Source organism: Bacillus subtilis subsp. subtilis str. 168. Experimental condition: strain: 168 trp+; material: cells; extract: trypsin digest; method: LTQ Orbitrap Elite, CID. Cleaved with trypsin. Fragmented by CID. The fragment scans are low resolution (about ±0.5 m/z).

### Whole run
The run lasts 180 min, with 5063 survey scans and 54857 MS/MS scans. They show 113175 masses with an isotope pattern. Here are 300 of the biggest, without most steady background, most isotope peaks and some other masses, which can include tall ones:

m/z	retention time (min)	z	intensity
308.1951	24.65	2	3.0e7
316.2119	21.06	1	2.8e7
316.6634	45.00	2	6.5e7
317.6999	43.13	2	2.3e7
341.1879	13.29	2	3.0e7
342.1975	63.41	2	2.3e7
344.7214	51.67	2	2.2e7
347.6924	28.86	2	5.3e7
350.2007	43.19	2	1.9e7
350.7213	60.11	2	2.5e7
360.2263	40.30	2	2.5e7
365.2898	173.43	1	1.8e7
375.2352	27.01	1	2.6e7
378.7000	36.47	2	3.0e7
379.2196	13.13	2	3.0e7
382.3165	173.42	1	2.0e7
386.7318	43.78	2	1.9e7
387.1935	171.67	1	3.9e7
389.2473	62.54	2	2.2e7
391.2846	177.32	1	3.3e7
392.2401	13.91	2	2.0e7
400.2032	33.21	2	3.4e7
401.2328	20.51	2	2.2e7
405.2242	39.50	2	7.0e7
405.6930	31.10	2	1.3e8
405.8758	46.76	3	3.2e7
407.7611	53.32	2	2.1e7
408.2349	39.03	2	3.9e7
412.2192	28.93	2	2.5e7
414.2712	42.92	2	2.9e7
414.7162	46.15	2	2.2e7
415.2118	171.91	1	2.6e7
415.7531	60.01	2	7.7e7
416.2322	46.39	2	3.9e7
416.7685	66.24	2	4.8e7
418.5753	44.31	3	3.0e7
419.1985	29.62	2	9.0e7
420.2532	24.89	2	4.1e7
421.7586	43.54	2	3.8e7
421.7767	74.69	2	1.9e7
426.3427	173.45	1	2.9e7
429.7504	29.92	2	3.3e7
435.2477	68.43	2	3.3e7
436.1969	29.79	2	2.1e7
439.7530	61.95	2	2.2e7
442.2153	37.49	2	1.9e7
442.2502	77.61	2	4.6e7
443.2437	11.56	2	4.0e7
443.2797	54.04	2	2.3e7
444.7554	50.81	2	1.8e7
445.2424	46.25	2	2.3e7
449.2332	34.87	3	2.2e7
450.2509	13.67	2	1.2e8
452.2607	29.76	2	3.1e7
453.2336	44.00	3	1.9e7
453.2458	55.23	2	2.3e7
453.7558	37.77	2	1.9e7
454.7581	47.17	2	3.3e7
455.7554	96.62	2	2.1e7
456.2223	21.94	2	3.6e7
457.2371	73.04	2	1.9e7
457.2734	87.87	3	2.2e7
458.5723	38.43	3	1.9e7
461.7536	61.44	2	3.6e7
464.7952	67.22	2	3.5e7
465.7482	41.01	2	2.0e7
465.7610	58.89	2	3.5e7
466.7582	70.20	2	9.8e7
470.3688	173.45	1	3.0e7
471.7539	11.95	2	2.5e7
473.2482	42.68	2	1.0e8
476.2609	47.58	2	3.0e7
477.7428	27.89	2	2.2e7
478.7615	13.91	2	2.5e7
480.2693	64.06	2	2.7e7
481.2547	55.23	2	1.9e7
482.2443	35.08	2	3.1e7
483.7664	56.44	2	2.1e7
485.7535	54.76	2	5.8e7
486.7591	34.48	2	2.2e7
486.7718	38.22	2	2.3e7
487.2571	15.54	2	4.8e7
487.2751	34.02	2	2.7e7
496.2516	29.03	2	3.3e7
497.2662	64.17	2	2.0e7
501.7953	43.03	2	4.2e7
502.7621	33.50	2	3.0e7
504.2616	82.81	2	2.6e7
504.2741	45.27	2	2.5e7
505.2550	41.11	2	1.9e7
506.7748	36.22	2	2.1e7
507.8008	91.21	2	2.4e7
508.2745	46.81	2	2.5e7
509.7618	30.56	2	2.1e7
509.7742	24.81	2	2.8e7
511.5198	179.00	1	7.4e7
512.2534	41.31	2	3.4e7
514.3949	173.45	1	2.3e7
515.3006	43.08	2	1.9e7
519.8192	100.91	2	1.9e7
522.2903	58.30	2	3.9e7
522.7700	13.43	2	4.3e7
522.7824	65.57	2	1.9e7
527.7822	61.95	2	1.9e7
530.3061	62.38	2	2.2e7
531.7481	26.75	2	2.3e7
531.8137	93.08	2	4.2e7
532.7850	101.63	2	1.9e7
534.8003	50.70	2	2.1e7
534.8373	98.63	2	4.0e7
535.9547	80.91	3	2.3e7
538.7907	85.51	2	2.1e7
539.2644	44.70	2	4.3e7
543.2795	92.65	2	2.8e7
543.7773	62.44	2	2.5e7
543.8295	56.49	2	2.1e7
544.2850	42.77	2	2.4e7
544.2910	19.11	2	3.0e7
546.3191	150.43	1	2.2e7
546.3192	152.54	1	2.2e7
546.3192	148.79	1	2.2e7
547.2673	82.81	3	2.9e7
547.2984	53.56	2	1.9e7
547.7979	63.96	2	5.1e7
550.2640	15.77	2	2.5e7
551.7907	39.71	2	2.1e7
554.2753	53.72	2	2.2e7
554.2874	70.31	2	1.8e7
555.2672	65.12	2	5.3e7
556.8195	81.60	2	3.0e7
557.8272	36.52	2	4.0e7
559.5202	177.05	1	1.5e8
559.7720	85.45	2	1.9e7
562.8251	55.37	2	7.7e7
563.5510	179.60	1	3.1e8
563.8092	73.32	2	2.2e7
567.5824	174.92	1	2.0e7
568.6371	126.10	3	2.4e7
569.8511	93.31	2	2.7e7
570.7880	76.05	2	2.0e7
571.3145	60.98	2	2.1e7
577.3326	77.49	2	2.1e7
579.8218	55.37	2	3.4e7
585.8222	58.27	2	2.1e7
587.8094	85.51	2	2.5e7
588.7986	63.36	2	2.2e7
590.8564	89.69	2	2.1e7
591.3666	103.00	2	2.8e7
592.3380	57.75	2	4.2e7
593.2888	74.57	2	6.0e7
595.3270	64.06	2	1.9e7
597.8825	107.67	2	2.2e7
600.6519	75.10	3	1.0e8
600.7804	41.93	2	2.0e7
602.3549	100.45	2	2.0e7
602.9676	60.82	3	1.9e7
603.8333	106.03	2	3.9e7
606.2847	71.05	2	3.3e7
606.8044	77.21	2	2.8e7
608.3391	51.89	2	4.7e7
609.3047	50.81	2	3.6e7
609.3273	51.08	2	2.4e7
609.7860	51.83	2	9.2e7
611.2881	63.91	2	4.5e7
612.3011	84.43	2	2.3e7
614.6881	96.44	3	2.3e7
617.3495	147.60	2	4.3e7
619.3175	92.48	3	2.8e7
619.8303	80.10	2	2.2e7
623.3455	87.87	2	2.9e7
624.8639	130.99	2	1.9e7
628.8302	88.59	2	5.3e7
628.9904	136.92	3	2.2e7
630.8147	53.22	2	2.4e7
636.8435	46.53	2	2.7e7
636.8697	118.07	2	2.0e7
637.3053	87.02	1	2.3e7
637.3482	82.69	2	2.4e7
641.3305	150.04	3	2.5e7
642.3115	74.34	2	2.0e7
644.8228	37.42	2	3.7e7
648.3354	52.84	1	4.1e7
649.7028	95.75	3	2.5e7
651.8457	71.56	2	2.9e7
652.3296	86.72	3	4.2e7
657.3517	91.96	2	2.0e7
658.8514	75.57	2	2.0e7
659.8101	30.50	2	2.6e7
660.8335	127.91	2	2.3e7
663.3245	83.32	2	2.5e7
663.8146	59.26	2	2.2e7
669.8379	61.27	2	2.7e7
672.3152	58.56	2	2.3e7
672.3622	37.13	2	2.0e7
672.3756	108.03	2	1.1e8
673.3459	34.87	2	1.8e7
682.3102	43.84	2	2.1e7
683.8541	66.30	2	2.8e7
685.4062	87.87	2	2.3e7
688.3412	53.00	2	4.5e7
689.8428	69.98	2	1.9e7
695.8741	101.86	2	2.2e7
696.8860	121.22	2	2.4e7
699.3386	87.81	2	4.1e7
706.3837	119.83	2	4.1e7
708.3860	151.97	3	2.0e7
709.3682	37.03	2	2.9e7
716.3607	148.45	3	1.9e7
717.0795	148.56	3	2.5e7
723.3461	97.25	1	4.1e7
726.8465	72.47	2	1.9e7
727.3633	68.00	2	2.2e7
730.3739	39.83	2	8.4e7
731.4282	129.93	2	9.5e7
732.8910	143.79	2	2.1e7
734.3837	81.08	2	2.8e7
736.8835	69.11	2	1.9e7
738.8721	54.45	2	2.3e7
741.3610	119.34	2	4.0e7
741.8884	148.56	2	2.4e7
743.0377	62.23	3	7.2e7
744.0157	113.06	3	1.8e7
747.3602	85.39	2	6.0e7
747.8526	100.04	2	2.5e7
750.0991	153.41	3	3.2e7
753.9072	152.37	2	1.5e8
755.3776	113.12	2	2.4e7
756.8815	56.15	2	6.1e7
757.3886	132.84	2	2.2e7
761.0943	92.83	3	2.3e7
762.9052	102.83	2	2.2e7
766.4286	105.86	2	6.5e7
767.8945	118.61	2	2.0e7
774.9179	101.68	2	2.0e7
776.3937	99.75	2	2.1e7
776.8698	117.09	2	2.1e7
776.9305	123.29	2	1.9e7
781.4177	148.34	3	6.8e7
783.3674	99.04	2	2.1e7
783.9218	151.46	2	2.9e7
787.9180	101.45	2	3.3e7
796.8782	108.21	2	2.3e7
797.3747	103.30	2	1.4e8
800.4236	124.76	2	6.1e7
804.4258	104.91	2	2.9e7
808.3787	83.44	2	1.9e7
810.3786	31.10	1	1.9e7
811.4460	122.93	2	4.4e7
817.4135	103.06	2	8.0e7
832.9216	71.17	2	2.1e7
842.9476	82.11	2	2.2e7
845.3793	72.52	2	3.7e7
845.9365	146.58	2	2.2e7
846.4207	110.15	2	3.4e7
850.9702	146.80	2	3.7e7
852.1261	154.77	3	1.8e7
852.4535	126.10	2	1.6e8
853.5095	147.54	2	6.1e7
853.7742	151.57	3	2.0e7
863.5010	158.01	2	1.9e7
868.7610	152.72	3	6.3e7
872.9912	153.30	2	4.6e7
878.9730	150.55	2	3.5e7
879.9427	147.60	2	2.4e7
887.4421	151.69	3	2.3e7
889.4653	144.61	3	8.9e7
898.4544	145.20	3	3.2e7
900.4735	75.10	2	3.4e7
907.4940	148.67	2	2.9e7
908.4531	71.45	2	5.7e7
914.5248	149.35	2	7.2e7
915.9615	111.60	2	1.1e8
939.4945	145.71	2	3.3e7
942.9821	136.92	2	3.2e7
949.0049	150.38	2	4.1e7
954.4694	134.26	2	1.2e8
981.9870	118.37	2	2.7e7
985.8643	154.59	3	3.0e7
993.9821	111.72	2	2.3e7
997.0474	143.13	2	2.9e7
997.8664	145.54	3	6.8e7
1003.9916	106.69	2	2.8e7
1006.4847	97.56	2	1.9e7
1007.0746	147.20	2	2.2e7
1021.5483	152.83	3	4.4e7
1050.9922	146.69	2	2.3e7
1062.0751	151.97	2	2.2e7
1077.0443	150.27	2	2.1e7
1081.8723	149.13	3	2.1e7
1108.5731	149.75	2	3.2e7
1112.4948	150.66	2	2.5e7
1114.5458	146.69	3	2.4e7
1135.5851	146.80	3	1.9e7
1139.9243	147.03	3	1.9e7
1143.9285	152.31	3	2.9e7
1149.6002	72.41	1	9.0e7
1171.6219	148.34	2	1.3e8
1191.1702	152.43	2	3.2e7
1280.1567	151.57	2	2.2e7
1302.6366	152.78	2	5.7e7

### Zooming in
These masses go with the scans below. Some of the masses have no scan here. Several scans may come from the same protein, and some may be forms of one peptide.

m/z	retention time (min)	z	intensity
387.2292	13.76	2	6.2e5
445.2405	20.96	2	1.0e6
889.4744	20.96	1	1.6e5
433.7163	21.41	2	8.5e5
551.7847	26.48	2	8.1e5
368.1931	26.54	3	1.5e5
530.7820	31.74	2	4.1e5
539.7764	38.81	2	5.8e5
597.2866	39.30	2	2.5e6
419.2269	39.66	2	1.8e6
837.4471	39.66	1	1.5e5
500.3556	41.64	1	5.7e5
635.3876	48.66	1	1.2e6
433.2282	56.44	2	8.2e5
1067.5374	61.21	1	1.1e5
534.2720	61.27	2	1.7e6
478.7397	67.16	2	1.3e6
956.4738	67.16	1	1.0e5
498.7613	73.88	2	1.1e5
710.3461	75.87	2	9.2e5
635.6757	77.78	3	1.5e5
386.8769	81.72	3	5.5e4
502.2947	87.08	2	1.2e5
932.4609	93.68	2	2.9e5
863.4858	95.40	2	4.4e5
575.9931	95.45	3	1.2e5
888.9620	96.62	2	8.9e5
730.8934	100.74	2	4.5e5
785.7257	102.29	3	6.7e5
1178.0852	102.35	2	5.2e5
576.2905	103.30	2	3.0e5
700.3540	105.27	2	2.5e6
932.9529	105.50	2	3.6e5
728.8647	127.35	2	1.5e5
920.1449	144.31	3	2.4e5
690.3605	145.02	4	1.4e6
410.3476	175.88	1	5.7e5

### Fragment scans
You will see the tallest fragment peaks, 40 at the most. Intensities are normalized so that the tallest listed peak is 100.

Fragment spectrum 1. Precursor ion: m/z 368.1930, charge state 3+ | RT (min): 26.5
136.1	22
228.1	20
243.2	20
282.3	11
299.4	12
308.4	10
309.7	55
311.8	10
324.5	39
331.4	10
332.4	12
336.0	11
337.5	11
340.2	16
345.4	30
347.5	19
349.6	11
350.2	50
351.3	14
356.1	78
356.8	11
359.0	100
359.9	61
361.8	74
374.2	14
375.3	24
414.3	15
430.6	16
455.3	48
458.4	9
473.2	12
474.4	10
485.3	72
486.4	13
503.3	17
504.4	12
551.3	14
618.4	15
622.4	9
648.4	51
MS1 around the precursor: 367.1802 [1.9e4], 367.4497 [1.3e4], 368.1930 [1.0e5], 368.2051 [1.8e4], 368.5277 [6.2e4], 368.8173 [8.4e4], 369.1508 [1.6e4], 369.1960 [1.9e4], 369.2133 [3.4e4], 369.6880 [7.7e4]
Ranked matches:
#1 RGEAAYVISH (confident, 99%)
From: Aspartate carbamoyltransferase catalytic subunit (pyrB, P05654)
What each peak is: imm Y (136.1), y2 (243.2), y5++ (309.7), b6++ (324.5), y6++ (345.4), y3 (356.1), b7++ (374.2), b4 (414.3), y4 (455.3), b5 (485.3), b5 M+1 (486.4), y5 (618.4), b6 (648.4)

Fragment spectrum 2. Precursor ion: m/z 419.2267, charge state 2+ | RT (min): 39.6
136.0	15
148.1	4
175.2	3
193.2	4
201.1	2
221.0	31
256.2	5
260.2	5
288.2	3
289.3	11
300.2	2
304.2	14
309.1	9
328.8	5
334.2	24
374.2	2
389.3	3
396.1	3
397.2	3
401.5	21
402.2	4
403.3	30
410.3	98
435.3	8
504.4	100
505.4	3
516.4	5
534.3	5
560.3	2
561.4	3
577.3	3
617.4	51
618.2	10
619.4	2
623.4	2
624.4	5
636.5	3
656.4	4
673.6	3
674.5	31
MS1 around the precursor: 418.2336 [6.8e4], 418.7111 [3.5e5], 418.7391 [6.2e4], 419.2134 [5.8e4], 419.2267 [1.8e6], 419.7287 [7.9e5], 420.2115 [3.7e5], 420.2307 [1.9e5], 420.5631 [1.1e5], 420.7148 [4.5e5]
Ranked matches:
#1 YGLTVER (confident, 99%)
From: Aspartate carbamoyltransferase catalytic subunit (pyrB, P05654)
What each peak is: y1 (175.2), a2 (193.2), b2 (221.0), y2 (304.2), y5++ (309.1), b3 (334.2), y3 (403.3), parent-H2O++ (410.3), b4 (435.3), y4 (504.4), y4 M+1 (505.4), b5-H2O (516.4), b5 (534.3), y5 (617.4), y5 M+1 (618.2), y6-H2O (656.4), y6 (674.5)

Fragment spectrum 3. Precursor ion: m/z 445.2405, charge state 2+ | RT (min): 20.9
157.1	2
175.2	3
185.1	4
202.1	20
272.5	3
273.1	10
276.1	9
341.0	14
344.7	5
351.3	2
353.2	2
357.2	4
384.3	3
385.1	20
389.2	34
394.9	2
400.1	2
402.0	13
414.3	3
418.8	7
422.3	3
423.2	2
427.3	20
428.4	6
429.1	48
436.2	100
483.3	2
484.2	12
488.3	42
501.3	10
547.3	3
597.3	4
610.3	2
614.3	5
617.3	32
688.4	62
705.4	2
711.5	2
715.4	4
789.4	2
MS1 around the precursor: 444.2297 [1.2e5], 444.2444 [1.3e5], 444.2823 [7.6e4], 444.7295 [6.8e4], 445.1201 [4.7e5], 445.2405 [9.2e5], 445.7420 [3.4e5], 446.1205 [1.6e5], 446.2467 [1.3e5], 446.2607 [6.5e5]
Ranked matches:
#1 SNAEVLTR (confident, 99%)
From: Aspartate carbamoyltransferase catalytic subunit (pyrB, P05654)
What each peak is: y1-H2O (157.1), y1 (175.2), b2-NH3 (185.1), b2 (202.1), b3 (273.1), y2 (276.1), y6++ (344.7), b4-H2O (384.3), b4-NH3 (385.1), y3 (389.2), y7++ or b4 (402.0), parent-H2O++ (436.2), b5-H2O (483.3), b5-NH3 (484.2), y4 (488.3), b5 (501.3), b6-NH3 (597.3), b6 (614.3), y5 (617.3), y6 (688.4), b7 (715.4)

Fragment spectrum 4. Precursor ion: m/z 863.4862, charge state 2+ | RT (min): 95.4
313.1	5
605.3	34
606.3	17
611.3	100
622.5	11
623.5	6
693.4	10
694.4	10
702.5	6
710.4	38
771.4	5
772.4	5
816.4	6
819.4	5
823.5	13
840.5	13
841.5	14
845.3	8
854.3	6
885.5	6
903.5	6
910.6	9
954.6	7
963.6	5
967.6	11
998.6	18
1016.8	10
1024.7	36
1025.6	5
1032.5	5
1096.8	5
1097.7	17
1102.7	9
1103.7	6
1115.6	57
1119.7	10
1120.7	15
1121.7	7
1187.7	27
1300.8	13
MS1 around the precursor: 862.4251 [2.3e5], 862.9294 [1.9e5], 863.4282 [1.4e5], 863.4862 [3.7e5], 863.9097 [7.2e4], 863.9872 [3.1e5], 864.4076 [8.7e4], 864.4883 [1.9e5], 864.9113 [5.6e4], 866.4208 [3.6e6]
Ranked matches:
#1 LQAILYGGSIVPANGPR (confident, 99%)
From: scyllo-inositol 2-dehydrogenase (NADP(+)) IolW (iolW, O32223)
What each peak is: b3 (313.1), y6 (611.3), y7-NH3 (693.4), b6 (702.5), y7 (710.4), b8 (816.4), y8 (823.5), b9-H2O (885.5), b9 (903.5), y9 (910.6), y10 (967.6), b10-H2O (998.6), b10 (1016.8), y11 (1024.7), y11 M+1 (1025.6), b11-H2O (1097.7), b11 (1115.6), y12 (1187.7), y13 (1300.8)

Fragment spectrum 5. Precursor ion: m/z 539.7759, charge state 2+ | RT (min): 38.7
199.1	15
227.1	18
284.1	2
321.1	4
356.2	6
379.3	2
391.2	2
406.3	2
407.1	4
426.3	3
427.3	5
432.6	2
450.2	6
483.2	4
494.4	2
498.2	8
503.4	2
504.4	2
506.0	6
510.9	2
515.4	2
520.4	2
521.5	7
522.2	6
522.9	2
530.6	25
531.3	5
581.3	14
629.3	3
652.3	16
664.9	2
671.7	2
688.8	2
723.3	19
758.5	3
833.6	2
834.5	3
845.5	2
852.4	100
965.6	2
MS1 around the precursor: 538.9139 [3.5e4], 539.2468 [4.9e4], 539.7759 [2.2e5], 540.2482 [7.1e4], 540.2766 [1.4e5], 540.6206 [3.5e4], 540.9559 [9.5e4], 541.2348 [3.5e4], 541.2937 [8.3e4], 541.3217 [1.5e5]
Ranked matches:
#1 IIEAAMESSK (confident, 99%)
From: scyllo-inositol 2-dehydrogenase (NADP(+)) IolW (iolW, O32223)
What each peak is: a2 (199.1), b2 (227.1), y3 (321.1), b3 (356.2), b4 (427.3), y4 (450.2), y9++ (483.2), b5 (498.2), parent-H2O++ (530.6), y5 (581.3), b6 (629.3), y6 (652.3), y7 (723.3), b7 (758.5), y8 (852.4), y9 (965.6)

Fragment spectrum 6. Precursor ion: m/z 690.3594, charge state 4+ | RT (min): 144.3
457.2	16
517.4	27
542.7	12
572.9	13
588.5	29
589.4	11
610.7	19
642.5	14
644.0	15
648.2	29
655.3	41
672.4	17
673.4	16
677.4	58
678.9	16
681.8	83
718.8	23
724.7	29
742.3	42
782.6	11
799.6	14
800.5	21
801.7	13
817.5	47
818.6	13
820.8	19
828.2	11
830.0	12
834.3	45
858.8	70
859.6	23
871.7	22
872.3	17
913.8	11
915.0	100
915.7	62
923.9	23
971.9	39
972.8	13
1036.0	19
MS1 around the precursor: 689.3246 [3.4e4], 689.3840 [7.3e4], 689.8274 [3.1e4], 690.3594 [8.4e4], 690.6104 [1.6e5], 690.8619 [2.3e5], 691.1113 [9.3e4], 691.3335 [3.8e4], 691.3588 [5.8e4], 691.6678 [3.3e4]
Ranked matches:
#1 HLTTMSELSTEEIKDLLQTAQELK (fairly confident, 90%)
From: Aspartate carbamoyltransferase catalytic subunit (pyrB, P05654)
What each peak is: y4 (517.4), b15+++ (572.9), y5 (588.5), y5 M+1 (589.4), y11++ (644.0), y6-NH3 (672.4), b19+++ (724.7), b7 (800.5), y7 (817.5), y7 M+1 (818.6), b15++ (858.8), b16++ (915.0), y16++ (923.9), b17++ (971.9)

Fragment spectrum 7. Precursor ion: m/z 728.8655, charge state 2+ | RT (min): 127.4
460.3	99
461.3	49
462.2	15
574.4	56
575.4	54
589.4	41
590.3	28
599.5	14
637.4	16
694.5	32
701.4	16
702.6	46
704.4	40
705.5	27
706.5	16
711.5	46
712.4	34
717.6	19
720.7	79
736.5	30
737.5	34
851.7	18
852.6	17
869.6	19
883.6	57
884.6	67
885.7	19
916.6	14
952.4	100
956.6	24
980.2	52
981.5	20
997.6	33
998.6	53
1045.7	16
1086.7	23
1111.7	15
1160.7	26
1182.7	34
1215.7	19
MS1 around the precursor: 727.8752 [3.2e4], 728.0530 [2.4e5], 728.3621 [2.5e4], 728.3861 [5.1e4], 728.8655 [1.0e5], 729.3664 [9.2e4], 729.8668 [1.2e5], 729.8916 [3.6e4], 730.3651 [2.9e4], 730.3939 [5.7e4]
Ranked matches:
#1 [Carbamidomethyl]-FAANLFFEPSTR (tentative, 40%)
From: Aspartate carbamoyltransferase catalytic subunit (pyrB, P05654), if the peptide is right
What each peak is: y4 (460.3), b5 (574.4), y5 (589.4), b6-NH3 (704.4), y6 (736.5), y7 (883.6), b8 (997.6)

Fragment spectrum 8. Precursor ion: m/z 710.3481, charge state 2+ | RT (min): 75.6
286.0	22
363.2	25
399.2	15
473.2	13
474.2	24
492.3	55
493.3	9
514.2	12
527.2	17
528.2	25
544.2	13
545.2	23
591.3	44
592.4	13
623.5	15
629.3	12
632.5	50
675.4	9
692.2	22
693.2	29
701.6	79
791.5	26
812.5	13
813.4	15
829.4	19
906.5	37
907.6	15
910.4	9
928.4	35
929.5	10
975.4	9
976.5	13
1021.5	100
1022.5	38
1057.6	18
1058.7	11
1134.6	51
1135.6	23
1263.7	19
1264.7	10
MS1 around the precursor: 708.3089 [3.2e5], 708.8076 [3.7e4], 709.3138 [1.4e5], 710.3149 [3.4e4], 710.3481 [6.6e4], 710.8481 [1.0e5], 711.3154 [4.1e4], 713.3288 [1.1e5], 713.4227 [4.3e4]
Ranked matches:
#1 GVEIDDSLVESEK (confident, 99%)
From: Aspartate carbamoyltransferase catalytic subunit (pyrB, P05654)
What each peak is: b3 (286.0), y3 (363.2), b4 (399.2), y4-H2O (474.2), y4 (492.3), y4 M+1 (493.3), b5 (514.2), y5 (591.3), y5 M+1 (592.4), y11-H2O++ (623.5), b6 (629.3), y11++ (632.5), parent-H2O++ (701.6), y7 (791.5), b8 (829.4), y8 (906.5), y8 M+1 (907.6), b9 (928.4), b9 M+1 (929.5), y9 (1021.5), y9 M+1 (1022.5), b10 (1057.6), b10 M+1 (1058.7), y10 (1134.6), y10 M+1 (1135.6), y11 (1263.7), y11 M+1 (1264.7)

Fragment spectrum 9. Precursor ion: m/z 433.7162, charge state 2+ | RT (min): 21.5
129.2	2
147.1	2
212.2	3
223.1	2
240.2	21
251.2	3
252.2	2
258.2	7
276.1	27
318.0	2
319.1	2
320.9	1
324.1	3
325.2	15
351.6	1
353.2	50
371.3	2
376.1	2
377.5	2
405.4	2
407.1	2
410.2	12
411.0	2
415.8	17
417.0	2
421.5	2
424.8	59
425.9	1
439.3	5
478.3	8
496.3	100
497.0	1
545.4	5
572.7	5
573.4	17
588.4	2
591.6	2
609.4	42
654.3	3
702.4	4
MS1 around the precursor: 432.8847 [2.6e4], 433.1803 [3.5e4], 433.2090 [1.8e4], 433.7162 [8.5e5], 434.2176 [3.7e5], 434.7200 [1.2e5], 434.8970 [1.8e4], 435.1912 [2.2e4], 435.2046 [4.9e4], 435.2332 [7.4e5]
Ranked matches:
#1 EQLGYEK (confident, 99%)
From: Putative tRNA-binding protein YtpR (ytpR, O34943)
What each peak is: y1-H2O (129.2), y1 (147.1), b2-H2O (240.2), y2 (276.1), b3-H2O (353.2), b3 (371.3), b4-H2O (410.2), b4-H2O M+1 (411.0), parent-H2O++ (424.8), y3 (439.3), y4-H2O (478.3), y4 (496.3), b5-H2O (573.4), y5 (609.4), b6-H2O (702.4)

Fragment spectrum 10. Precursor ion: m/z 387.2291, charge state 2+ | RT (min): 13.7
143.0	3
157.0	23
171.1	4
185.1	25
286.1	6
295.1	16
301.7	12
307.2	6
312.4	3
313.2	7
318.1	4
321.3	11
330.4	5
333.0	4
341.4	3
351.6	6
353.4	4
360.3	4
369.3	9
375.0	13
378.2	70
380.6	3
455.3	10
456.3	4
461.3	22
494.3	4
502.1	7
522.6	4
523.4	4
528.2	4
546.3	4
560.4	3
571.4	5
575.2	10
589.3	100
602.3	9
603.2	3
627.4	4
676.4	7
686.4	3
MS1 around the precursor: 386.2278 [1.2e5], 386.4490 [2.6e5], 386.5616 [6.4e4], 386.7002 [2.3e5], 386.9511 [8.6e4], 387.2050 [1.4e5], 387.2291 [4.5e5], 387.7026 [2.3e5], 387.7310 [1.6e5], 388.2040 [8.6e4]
Ranked matches:
#1 ALQTNVK (confident, 99%)
From: Aspartate carbamoyltransferase catalytic subunit (pyrB, P05654)
What each peak is: a2 (157.0), b2 (185.1), b3-H2O or y5++ (295.1), b3 (313.2), y3 (360.3), parent-H2O++ (378.2), y4 (461.3), b5 (528.2), y5-H2O (571.4), y5 (589.3), b6 (627.4)

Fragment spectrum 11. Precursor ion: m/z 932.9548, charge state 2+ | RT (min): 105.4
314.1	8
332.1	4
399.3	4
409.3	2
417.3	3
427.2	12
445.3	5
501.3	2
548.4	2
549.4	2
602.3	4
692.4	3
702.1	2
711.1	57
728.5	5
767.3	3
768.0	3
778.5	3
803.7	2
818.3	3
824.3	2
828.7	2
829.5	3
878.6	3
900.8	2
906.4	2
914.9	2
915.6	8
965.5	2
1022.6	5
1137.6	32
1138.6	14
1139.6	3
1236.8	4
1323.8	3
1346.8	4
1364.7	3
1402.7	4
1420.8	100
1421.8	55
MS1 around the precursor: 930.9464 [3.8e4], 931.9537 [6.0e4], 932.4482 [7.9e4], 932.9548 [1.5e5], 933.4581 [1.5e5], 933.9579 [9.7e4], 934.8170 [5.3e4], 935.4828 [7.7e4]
Ranked matches:
#1 TETIPSVN[Deamidated]GSYLTYYR (confident, 98%)
From: scyllo-inositol 2-dehydrogenase (NADP(+)) IolW (iolW, O32223)
What each peak is: b3-H2O (314.1), a4 (417.3), b4-H2O (427.2), b4 (445.3), y3 (501.3), y4 (602.3), y12++ (711.1), b7 (728.5), y6 (878.6), y7 (965.5), y8 (1022.6), y9 (1137.6), y9 M+1 (1138.6), y10 (1236.8), y11 (1323.8), b13-H2O (1346.8), b13 (1364.7), y12-H2O (1402.7), y12 (1420.8), y12 M+1 (1421.8)

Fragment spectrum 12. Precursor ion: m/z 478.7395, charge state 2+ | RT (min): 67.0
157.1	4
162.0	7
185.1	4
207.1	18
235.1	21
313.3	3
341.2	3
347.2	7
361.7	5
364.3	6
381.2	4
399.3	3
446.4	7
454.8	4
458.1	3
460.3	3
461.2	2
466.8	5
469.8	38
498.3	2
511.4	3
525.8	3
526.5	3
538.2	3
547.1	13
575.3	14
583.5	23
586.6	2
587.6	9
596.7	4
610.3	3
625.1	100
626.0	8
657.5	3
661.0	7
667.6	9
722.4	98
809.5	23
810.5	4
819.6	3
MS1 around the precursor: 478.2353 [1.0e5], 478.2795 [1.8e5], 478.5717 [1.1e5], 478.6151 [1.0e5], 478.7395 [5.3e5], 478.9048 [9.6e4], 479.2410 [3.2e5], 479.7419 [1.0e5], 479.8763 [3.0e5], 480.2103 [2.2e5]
Ranked matches:
#1 FSFEVAEK (confident, 99%)
From: Aspartate carbamoyltransferase catalytic subunit (pyrB, P05654)
What each peak is: a2 (207.1), b2 (235.1), y3 (347.2), b3-H2O (364.3), y4 (446.4), parent-H2O++ (469.8), b4 (511.4), y5 (575.3), b5 (610.3), y6 (722.4), y7 (809.5)

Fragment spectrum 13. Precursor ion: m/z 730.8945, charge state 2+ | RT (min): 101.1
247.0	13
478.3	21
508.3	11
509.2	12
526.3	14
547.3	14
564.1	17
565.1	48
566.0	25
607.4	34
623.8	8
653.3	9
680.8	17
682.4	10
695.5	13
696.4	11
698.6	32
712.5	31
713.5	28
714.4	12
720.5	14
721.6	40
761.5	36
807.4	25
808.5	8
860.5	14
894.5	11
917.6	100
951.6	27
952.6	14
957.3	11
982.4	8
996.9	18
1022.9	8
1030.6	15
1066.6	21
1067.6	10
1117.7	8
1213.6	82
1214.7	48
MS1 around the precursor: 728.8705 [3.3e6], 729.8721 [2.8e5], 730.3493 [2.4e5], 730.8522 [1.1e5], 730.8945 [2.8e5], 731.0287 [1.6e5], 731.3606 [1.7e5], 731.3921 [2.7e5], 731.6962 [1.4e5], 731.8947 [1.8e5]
Ranked matches:
#1 TLESIGVDVC[Carbamidomethyl]VIR (confident, 99%)
From: Aspartate carbamoyltransferase catalytic subunit (pyrB, P05654)
What each peak is: b5-H2O (526.3), y4 (547.3), y11++ (623.8), b7-H2O (682.4), parent-H2O++ (721.6), y6 (761.5), y7 (860.5), y8 (917.6), y9 (1030.6), y10 (1117.7)

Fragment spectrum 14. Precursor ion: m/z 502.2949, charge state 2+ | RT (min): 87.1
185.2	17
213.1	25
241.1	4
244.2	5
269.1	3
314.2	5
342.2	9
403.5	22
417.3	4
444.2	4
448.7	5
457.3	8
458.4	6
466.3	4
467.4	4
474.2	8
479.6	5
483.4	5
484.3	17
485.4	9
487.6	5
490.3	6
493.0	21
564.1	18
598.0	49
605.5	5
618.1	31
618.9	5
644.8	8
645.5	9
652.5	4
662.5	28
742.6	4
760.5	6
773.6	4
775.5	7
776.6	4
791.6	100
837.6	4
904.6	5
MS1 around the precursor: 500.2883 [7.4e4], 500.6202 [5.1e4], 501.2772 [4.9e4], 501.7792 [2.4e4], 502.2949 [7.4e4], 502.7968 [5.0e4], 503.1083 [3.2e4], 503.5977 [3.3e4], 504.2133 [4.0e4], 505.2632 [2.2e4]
Ranked matches:
#1 VLEGFTLPK (confident, 99%)
From: Xylulose kinase (xylB, P39211)
What each peak is: a2 (185.2), b2 (213.1), y2 (244.2), a3 (314.2), b3 (342.2), y5 (605.5), y6-NH3 (645.5), y6 (662.5), b7-H2O (742.6), b7 (760.5), y7-H2O (773.6), y7 (791.6), y8 (904.6)

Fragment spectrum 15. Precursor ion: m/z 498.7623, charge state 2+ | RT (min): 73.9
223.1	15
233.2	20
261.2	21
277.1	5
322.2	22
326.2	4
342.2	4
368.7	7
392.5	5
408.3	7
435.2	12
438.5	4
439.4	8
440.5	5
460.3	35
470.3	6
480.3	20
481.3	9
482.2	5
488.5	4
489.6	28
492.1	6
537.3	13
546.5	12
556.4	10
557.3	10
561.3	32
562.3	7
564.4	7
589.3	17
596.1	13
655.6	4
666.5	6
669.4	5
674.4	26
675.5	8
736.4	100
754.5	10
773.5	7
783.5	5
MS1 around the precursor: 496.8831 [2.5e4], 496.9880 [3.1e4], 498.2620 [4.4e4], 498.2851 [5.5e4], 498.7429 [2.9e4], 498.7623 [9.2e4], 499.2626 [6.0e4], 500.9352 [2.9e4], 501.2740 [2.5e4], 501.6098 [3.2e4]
Ranked matches:
#1 LFFEPSTR (tentative, 60%)
From: Aspartate carbamoyltransferase catalytic subunit (pyrB, P05654), if the peptide is right
What each peak is: a2 (233.2), b2 (261.2), y6++ (368.7), b3 (408.3), y4 (460.3), parent-H2O++ (489.6), b4 (537.3), y5 (589.3), y6 (736.4)

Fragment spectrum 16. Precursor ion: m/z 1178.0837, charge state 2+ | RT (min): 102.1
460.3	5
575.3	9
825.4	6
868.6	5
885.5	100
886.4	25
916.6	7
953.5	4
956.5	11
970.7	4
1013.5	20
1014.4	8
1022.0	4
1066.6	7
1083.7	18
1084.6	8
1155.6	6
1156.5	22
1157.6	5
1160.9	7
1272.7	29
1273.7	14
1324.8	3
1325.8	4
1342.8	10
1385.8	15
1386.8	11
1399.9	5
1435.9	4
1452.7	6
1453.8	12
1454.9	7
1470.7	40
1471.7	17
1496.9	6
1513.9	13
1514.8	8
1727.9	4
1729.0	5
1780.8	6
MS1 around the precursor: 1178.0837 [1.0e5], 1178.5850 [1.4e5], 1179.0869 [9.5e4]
Ranked matches:
#1 VNVGEETLQIVC[Carbamidomethyl]GAPNVDQGQK (fairly confident, 90%)
From: Putative tRNA-binding protein YtpR (ytpR, O34943)
What each peak is: y4 (460.3), y5 (575.3), b8-NH3 (825.4), y8-NH3 (868.6), y8 (885.5), y8 M+1 (886.4), b9-NH3 (953.5), y9 (956.5), b9 (970.7), y10 (1013.5), y10 M+1 (1014.4), y19++ (1022.0), b10-NH3 (1066.6), b10 (1083.7), b10 M+1 (1084.6), y11-H2O (1155.6), y11-NH3 (1156.5), y11-NH3 M+1 (1157.6), y12 (1272.7), y12 M+1 (1273.7), b12-H2O (1324.8), b12-NH3 (1325.8), b12 (1342.8), y13 (1385.8), y13 M+1 (1386.8), b13 (1399.9), b14-H2O (1452.7), b14-NH3 (1453.8), b14-NH3 M+1 (1454.9), b14 (1470.7), b14 M+1 (1471.7), y14-NH3 (1496.9), y14 (1513.9), y14 M+1 (1514.8), y16 (1727.9), y16 M+1 (1729.0), b17 (1780.8)

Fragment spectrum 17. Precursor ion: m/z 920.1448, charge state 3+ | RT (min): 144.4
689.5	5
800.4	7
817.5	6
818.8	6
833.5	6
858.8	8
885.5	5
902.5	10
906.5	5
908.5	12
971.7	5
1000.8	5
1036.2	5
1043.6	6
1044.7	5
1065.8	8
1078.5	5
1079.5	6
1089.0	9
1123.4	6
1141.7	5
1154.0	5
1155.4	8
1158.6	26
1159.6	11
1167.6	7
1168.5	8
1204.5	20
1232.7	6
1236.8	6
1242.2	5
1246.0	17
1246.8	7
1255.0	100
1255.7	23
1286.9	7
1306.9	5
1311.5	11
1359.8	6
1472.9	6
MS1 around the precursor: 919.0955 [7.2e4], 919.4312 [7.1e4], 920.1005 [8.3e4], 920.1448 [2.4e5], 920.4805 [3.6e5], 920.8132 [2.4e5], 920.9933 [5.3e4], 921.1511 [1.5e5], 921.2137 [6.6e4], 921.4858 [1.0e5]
Same neutral mass as scan 6, at another charge and at about the same time. Shared peaks include that scan's b7, b15++ and y7.
Ranked matches:
#1 HLTTMSELSTEEIKDLLQTAQELK (confident, 99%)
From: Aspartate carbamoyltransferase catalytic subunit (pyrB, P05654)
What each peak is: y6 (689.5), b7 (800.4), y7 (817.5), b15++ (858.8), b9 (1000.8), y9 (1043.6), y10-NH3 (1141.7), y20++ (1154.0), y10 (1158.6), y10 M+1 (1159.6), y21++ (1204.5), y22-H2O++ (1246.0), y22++ (1255.0), y11 (1286.9), b23++ (1306.9), y23++ (1311.5), b12 (1359.8), b13 (1472.9)

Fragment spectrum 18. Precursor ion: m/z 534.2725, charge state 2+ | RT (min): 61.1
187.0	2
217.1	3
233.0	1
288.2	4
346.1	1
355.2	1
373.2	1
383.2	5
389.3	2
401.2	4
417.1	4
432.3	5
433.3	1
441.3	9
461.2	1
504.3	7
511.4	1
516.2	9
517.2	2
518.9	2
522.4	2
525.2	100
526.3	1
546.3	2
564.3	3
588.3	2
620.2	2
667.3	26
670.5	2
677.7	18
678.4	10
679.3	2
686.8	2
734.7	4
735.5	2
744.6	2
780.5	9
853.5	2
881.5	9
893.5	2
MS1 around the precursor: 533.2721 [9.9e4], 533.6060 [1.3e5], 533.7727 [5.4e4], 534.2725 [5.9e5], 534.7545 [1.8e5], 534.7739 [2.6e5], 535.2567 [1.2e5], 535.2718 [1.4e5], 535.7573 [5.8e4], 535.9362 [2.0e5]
Ranked matches:
#1 GETLYDTIR (confident, 99%)
From: Aspartate carbamoyltransferase catalytic subunit (pyrB, P05654)
What each peak is: b4-H2O (383.2), y3 (389.3), b4 (401.2), y7-H2O++ (432.3), y7++ (441.3), y4 (504.3), parent-H2O++ (525.2), b5-H2O (546.3), b5 (564.3), y5 (667.3), y6 (780.5), y7 (881.5), b8 (893.5)

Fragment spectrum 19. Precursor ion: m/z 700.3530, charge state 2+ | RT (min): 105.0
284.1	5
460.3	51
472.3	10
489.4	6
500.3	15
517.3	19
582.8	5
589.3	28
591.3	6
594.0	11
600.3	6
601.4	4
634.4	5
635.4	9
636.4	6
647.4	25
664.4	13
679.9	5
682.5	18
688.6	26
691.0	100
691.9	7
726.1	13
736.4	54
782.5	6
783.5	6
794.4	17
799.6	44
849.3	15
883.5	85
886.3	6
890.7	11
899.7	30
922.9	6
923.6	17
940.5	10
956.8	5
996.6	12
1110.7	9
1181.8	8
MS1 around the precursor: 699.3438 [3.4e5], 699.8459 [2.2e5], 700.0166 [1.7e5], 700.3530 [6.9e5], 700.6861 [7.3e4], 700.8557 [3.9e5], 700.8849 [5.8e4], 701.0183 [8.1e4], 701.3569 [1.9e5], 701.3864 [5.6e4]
Ranked matches:
#1 FAANLFFEPSTR (confident, 99%)
From: Aspartate carbamoyltransferase catalytic subunit (pyrB, P05654)
What each peak is: y4 (460.3), a5 (489.4), b5-NH3 (500.3), b5 (517.3), y5 (589.3), y10++ (591.3), b6-NH3 (647.4), b6 (664.4), parent-H2O++ (691.0), y6 (736.4), b7-NH3 (794.4), y7 (883.5), b8 (940.5), y8 (996.6), y9 (1110.7), y10 (1181.8)

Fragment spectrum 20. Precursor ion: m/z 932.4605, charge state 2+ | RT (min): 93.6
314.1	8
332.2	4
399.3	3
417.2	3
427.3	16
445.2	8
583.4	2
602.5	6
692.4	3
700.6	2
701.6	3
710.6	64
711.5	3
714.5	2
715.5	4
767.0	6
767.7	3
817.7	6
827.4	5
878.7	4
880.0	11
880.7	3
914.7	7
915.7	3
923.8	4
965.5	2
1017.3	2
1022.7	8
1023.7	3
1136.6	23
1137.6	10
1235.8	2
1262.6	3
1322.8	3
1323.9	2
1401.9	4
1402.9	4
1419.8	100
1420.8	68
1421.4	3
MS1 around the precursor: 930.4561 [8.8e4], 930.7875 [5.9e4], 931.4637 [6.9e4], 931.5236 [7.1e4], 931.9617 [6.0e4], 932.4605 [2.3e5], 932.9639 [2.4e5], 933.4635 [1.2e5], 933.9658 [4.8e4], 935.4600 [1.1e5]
Relative to scan 11, this peptide measures about 0.99 Da lighter. The peaks in common include that scan's b4, y4, y6, y7 and y8.
Ranked matches:
#1 TETIPSVNGSYLTYYR (confident, 99%)
From: scyllo-inositol 2-dehydrogenase (NADP(+)) IolW (iolW, O32223)
What each peak is: b3-H2O (314.1), b3 (332.2), a4 (417.2), b4-H2O (427.3), b4 (445.2), y4 (602.5), a7 (700.6), y12++ or b7-H2O (710.6), y5 (715.5), y13++ (767.0), y14++ (817.7), y6 (878.7), parent-H2O++ (923.8), y7 (965.5), y8 (1022.7), y8 M+1 (1023.7), y9 (1136.6), y9 M+1 (1137.6), y10 (1235.8), y11 (1322.8), y11 M+1 (1323.9), y12-H2O (1401.9), y12-NH3 (1402.9), y12 (1419.8), y12 M+1 (1420.8)

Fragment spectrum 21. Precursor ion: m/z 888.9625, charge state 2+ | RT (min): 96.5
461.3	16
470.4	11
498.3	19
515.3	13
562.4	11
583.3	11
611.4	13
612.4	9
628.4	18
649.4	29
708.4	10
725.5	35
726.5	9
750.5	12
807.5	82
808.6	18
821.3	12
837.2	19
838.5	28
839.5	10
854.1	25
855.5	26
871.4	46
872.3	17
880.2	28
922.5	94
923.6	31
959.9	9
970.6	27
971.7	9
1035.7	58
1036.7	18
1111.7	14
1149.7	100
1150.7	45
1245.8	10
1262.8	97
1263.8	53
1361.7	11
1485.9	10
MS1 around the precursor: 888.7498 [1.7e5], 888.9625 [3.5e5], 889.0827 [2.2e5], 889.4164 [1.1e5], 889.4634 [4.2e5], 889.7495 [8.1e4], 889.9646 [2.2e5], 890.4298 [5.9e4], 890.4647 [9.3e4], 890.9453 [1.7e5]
Ranked matches:
#1 LGMNVLNLDGTSTSVQK (confident, 99%)
From: Aspartate carbamoyltransferase catalytic subunit (pyrB, P05654)
What each peak is: y4 (461.3), b5-NH3 (498.3), b5 (515.3), y5 (562.4), b6-NH3 (611.4), b6 (628.4), y6 (649.4), b7-NH3 (725.5), b7-NH3 M+1 (726.5), y7 (750.5), y8 (807.5), y8 M+1 (808.6), b8-NH3 (838.5), b8-NH3 M+1 (839.5), b8 (855.5), parent-H2O++ (880.2), y9 (922.5), y9 M+1 (923.6), b9 (970.6), b9 M+1 (971.7), y10 (1035.7), y10 M+1 (1036.7), b11-NH3 (1111.7), y11 (1149.7), y11 M+1 (1150.7), y12-NH3 (1245.8), y12 (1262.8), y12 M+1 (1263.8), y13 (1361.7)

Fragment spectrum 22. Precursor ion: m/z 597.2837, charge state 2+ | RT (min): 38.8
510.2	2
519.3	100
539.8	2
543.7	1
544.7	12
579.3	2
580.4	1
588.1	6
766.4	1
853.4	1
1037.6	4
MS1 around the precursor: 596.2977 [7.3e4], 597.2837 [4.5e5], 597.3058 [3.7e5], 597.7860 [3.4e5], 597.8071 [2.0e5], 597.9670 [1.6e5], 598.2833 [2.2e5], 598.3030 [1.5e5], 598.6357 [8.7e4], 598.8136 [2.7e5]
Ranked matches:
#1 GVPSSGMIC[Carbamidomethyl]SAK (fairly confident, 90%)
From: Putative tRNA-binding protein YtpR (ytpR, O34943)
What each peak is: y10-H2O++ (510.2), y10++ (519.3), y10 (1037.6)

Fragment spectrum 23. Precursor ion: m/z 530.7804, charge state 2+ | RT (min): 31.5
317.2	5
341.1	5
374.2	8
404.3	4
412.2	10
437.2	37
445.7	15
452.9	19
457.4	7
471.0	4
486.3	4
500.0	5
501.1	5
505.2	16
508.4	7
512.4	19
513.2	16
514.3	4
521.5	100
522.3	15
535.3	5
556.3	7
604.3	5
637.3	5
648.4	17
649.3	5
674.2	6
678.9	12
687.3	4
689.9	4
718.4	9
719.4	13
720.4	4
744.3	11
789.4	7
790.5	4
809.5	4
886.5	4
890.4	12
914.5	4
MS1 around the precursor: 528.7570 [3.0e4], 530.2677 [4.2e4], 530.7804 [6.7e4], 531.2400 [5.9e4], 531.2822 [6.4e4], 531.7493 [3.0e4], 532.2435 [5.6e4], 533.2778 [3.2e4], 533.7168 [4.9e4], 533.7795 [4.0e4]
Ranked matches:
#1 AVTANVMAQR (confident, 99%)
From: scyllo-inositol 2-dehydrogenase (NADP(+)) IolW (iolW, O32223)
What each peak is: y3 (374.2), y8++ (445.7), b5 (457.4), y4 (505.2), parent-H2O++ (521.5), b6 (556.3), y5 (604.3), b7 (687.3), y6 (718.4), y7 (789.4), y7 M+1 (790.5), b9 (886.5), y8 (890.4)

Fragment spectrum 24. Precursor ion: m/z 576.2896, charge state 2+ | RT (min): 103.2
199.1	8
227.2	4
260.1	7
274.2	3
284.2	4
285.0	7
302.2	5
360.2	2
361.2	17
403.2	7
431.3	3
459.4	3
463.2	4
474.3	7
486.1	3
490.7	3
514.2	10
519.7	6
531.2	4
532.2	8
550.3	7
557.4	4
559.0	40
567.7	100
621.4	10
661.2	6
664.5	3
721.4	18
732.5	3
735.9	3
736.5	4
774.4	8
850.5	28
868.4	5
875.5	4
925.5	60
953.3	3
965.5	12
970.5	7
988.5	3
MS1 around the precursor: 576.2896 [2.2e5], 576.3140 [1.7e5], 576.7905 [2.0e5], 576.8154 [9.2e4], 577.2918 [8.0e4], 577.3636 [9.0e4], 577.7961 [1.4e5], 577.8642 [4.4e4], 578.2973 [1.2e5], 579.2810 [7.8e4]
Ranked matches:
#1 WDNDFLTIK (confident, 99%)
From: scyllo-inositol 2-dehydrogenase (NADP(+)) IolW (iolW, O32223)
What each peak is: y2 (260.1), a2 (274.2), b2-H2O (284.2), b2 (302.2), y3 (361.2), y4 (474.3), b4-NH3 (514.2), b4 (531.2), parent-H2O++ (567.7), y5 (621.4), b5-NH3 (661.2), y6 (736.5), b6-NH3 (774.4), y7 (850.5), b7-NH3 (875.5), y8 (965.5), b8-NH3 (988.5)

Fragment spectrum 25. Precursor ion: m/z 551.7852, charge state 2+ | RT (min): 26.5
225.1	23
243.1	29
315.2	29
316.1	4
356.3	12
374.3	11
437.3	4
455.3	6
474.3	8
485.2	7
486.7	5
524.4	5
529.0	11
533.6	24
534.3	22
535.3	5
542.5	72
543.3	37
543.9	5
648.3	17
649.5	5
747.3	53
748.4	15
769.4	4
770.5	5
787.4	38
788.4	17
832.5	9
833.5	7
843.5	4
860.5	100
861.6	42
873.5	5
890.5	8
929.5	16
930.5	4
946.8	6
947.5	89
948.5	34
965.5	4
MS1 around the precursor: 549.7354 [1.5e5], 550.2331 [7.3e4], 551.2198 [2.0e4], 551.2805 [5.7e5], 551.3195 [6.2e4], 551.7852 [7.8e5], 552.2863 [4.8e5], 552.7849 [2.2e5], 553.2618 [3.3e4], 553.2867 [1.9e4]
The same neutral mass as scan 1, in a different charge state and at about the same time. Recurring here: that scan's b5, b6, b7++, y2, y3 and y4.
Ranked matches:
#1 RGEAAYVISH (confident, 99%)
From: Aspartate carbamoyltransferase catalytic subunit (pyrB, P05654)
What each peak is: y2-H2O (225.1), y2 (243.1), a3 (315.2), y3 (356.3), b7++ (374.3), y4-H2O (437.3), y4 (455.3), b5 (485.2), parent-H2O++ (542.5), b6 (648.3), b6 M+1 (649.5), b7 (747.3), b7 M+1 (748.4), a8 (832.5), b8-NH3 (843.5), b8 (860.5), b8 M+1 (861.6), b9-H2O (929.5), b9 (947.5), b9 M+1 (948.5)

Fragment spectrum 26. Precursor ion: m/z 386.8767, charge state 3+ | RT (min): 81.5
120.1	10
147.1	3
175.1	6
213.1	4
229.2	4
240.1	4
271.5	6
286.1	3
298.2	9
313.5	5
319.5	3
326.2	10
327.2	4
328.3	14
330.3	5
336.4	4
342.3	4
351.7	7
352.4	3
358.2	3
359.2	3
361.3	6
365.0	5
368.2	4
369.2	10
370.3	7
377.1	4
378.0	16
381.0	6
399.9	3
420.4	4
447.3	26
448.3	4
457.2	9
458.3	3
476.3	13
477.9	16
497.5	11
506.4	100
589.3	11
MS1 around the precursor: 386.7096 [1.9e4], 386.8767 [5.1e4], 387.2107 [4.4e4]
Ranked matches:
#1 FGDHLLDITK (confident, 99%)
From: Xylulose kinase (xylB, P39211)
What each peak is: imm F (120.1), y1 (147.1), b6++ (342.3), y3 (361.3), b7++ (399.9), y7++ (420.4), b8-H2O++ (447.3), b4 (457.2), y4 (476.3), y8++ (477.9), y9++ (506.4), y5 (589.3)

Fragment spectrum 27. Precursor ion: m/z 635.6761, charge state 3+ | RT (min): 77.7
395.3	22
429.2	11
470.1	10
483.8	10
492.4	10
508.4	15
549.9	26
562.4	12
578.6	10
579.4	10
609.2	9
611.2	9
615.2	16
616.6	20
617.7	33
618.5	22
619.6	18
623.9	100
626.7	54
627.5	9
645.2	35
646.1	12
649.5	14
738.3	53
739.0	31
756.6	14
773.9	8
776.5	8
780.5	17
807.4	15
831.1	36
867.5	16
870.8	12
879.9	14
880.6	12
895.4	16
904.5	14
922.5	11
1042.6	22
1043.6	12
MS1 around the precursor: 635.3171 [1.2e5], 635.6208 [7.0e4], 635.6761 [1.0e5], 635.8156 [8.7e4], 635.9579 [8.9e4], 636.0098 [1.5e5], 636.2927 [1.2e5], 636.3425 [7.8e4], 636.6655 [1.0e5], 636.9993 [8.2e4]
Against scan 21, this peptide measures about 128.10 Da heavier. The peaks in common include that scan's y5, y6, y8 and y9. Shifted by that mass: that scan's b6 to 756.6 (b7 here).
Ranked matches:
#1 KLGMNVLNLDGTSTSVQK (confident, 99%)
From: Aspartate carbamoyltransferase catalytic subunit (pyrB, P05654)
What each peak is: b9++ (492.4), b10++ (549.9), y5 (562.4), b11++ (578.6), y6 (649.5), y14++ (738.3), b7 (756.6), y8 (807.4), b17++ or y17-H2O++ (879.9), y9 (922.5)

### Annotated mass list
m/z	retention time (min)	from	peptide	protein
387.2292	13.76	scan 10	ALQTNVK	pyrB
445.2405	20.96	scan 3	SNAEVLTR	pyrB
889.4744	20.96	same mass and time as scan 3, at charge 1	SNAEVLTR	pyrB
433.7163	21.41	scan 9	EQLGYEK	ytpR
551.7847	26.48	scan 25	RGEAAYVISH	pyrB
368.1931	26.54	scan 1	RGEAAYVISH	pyrB
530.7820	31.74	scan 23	AVTANVMAQR	iolW
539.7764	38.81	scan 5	IIEAAMESSK	iolW
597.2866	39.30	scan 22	GVPSSGMIC[Carbamidomethyl]SAK	ytpR
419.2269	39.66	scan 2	YGLTVER	pyrB
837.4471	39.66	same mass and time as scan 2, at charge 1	YGLTVER	pyrB
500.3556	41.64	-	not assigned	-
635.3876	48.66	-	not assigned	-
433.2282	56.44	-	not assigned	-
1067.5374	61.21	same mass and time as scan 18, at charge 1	GETLYDTIR	pyrB
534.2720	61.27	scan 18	GETLYDTIR	pyrB
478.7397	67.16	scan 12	FSFEVAEK	pyrB
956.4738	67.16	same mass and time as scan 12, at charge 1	FSFEVAEK	pyrB
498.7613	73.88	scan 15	LFFEPSTR (uncertain)	pyrB, if the peptide is right
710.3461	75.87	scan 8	GVEIDDSLVESEK	pyrB
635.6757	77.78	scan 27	KLGMNVLNLDGTSTSVQK	pyrB
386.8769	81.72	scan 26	FGDHLLDITK	xylB
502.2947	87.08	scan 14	VLEGFTLPK	xylB
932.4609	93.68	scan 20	TETIPSVNGSYLTYYR	iolW
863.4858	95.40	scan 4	LQAILYGGSIVPANGPR	iolW
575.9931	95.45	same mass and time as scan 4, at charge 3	LQAILYGGSIVPANGPR	iolW
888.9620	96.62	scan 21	LGMNVLNLDGTSTSVQK	pyrB
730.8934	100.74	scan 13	TLESIGVDVC[Carbamidomethyl]VIR	pyrB
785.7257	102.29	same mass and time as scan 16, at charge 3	VNVGEETLQIVC[Carbamidomethyl]GAPNVDQGQK	ytpR
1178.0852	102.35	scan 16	VNVGEETLQIVC[Carbamidomethyl]GAPNVDQGQK	ytpR
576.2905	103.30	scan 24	WDNDFLTIK	iolW
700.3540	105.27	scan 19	FAANLFFEPSTR	pyrB
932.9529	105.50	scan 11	TETIPSVN[Deamidated]GSYLTYYR	iolW
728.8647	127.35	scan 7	[Carbamidomethyl]-FAANLFFEPSTR (only a guess)	pyrB, if the peptide is right
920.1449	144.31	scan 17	HLTTMSELSTEEIKDLLQTAQELK	pyrB
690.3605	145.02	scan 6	HLTTMSELSTEEIKDLLQTAQELK	pyrB
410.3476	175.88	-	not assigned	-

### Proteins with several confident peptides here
- Scans 1, 2, 3, 6, 8, 10, 12, 13, 17, 18, 19, 21, 25 and 27: 12 peptides of Aspartate carbamoyltransferase catalytic subunit (pyrB, P05654). These scans cover residues 3-26, 38-49, 52-99, 164-171, 230-236, 255-267 and 288-304 of its 304 residues. Scans 7 and 15 may belong here too.
- Scans 4, 5, 11, 20, 23 and 24: 5 peptides of scyllo-inositol 2-dehydrogenase (NADP(+)) IolW (iolW, O32223). These scans cover residues 135-143, 203-212, 230-246, 300-315 and 340-349 of its 358 residues.
- Scans 9, 16 and 22: 3 peptides of Putative tRNA-binding protein YtpR (ytpR, O34943). These scans cover residues 24-30, 118-139 and 162-173 of its 201 residues.
- Scans 14 and 26: 2 peptides of Xylulose kinase (xylB, P39211). These scans cover residues 116-125 and 128-136 of its 499 residues.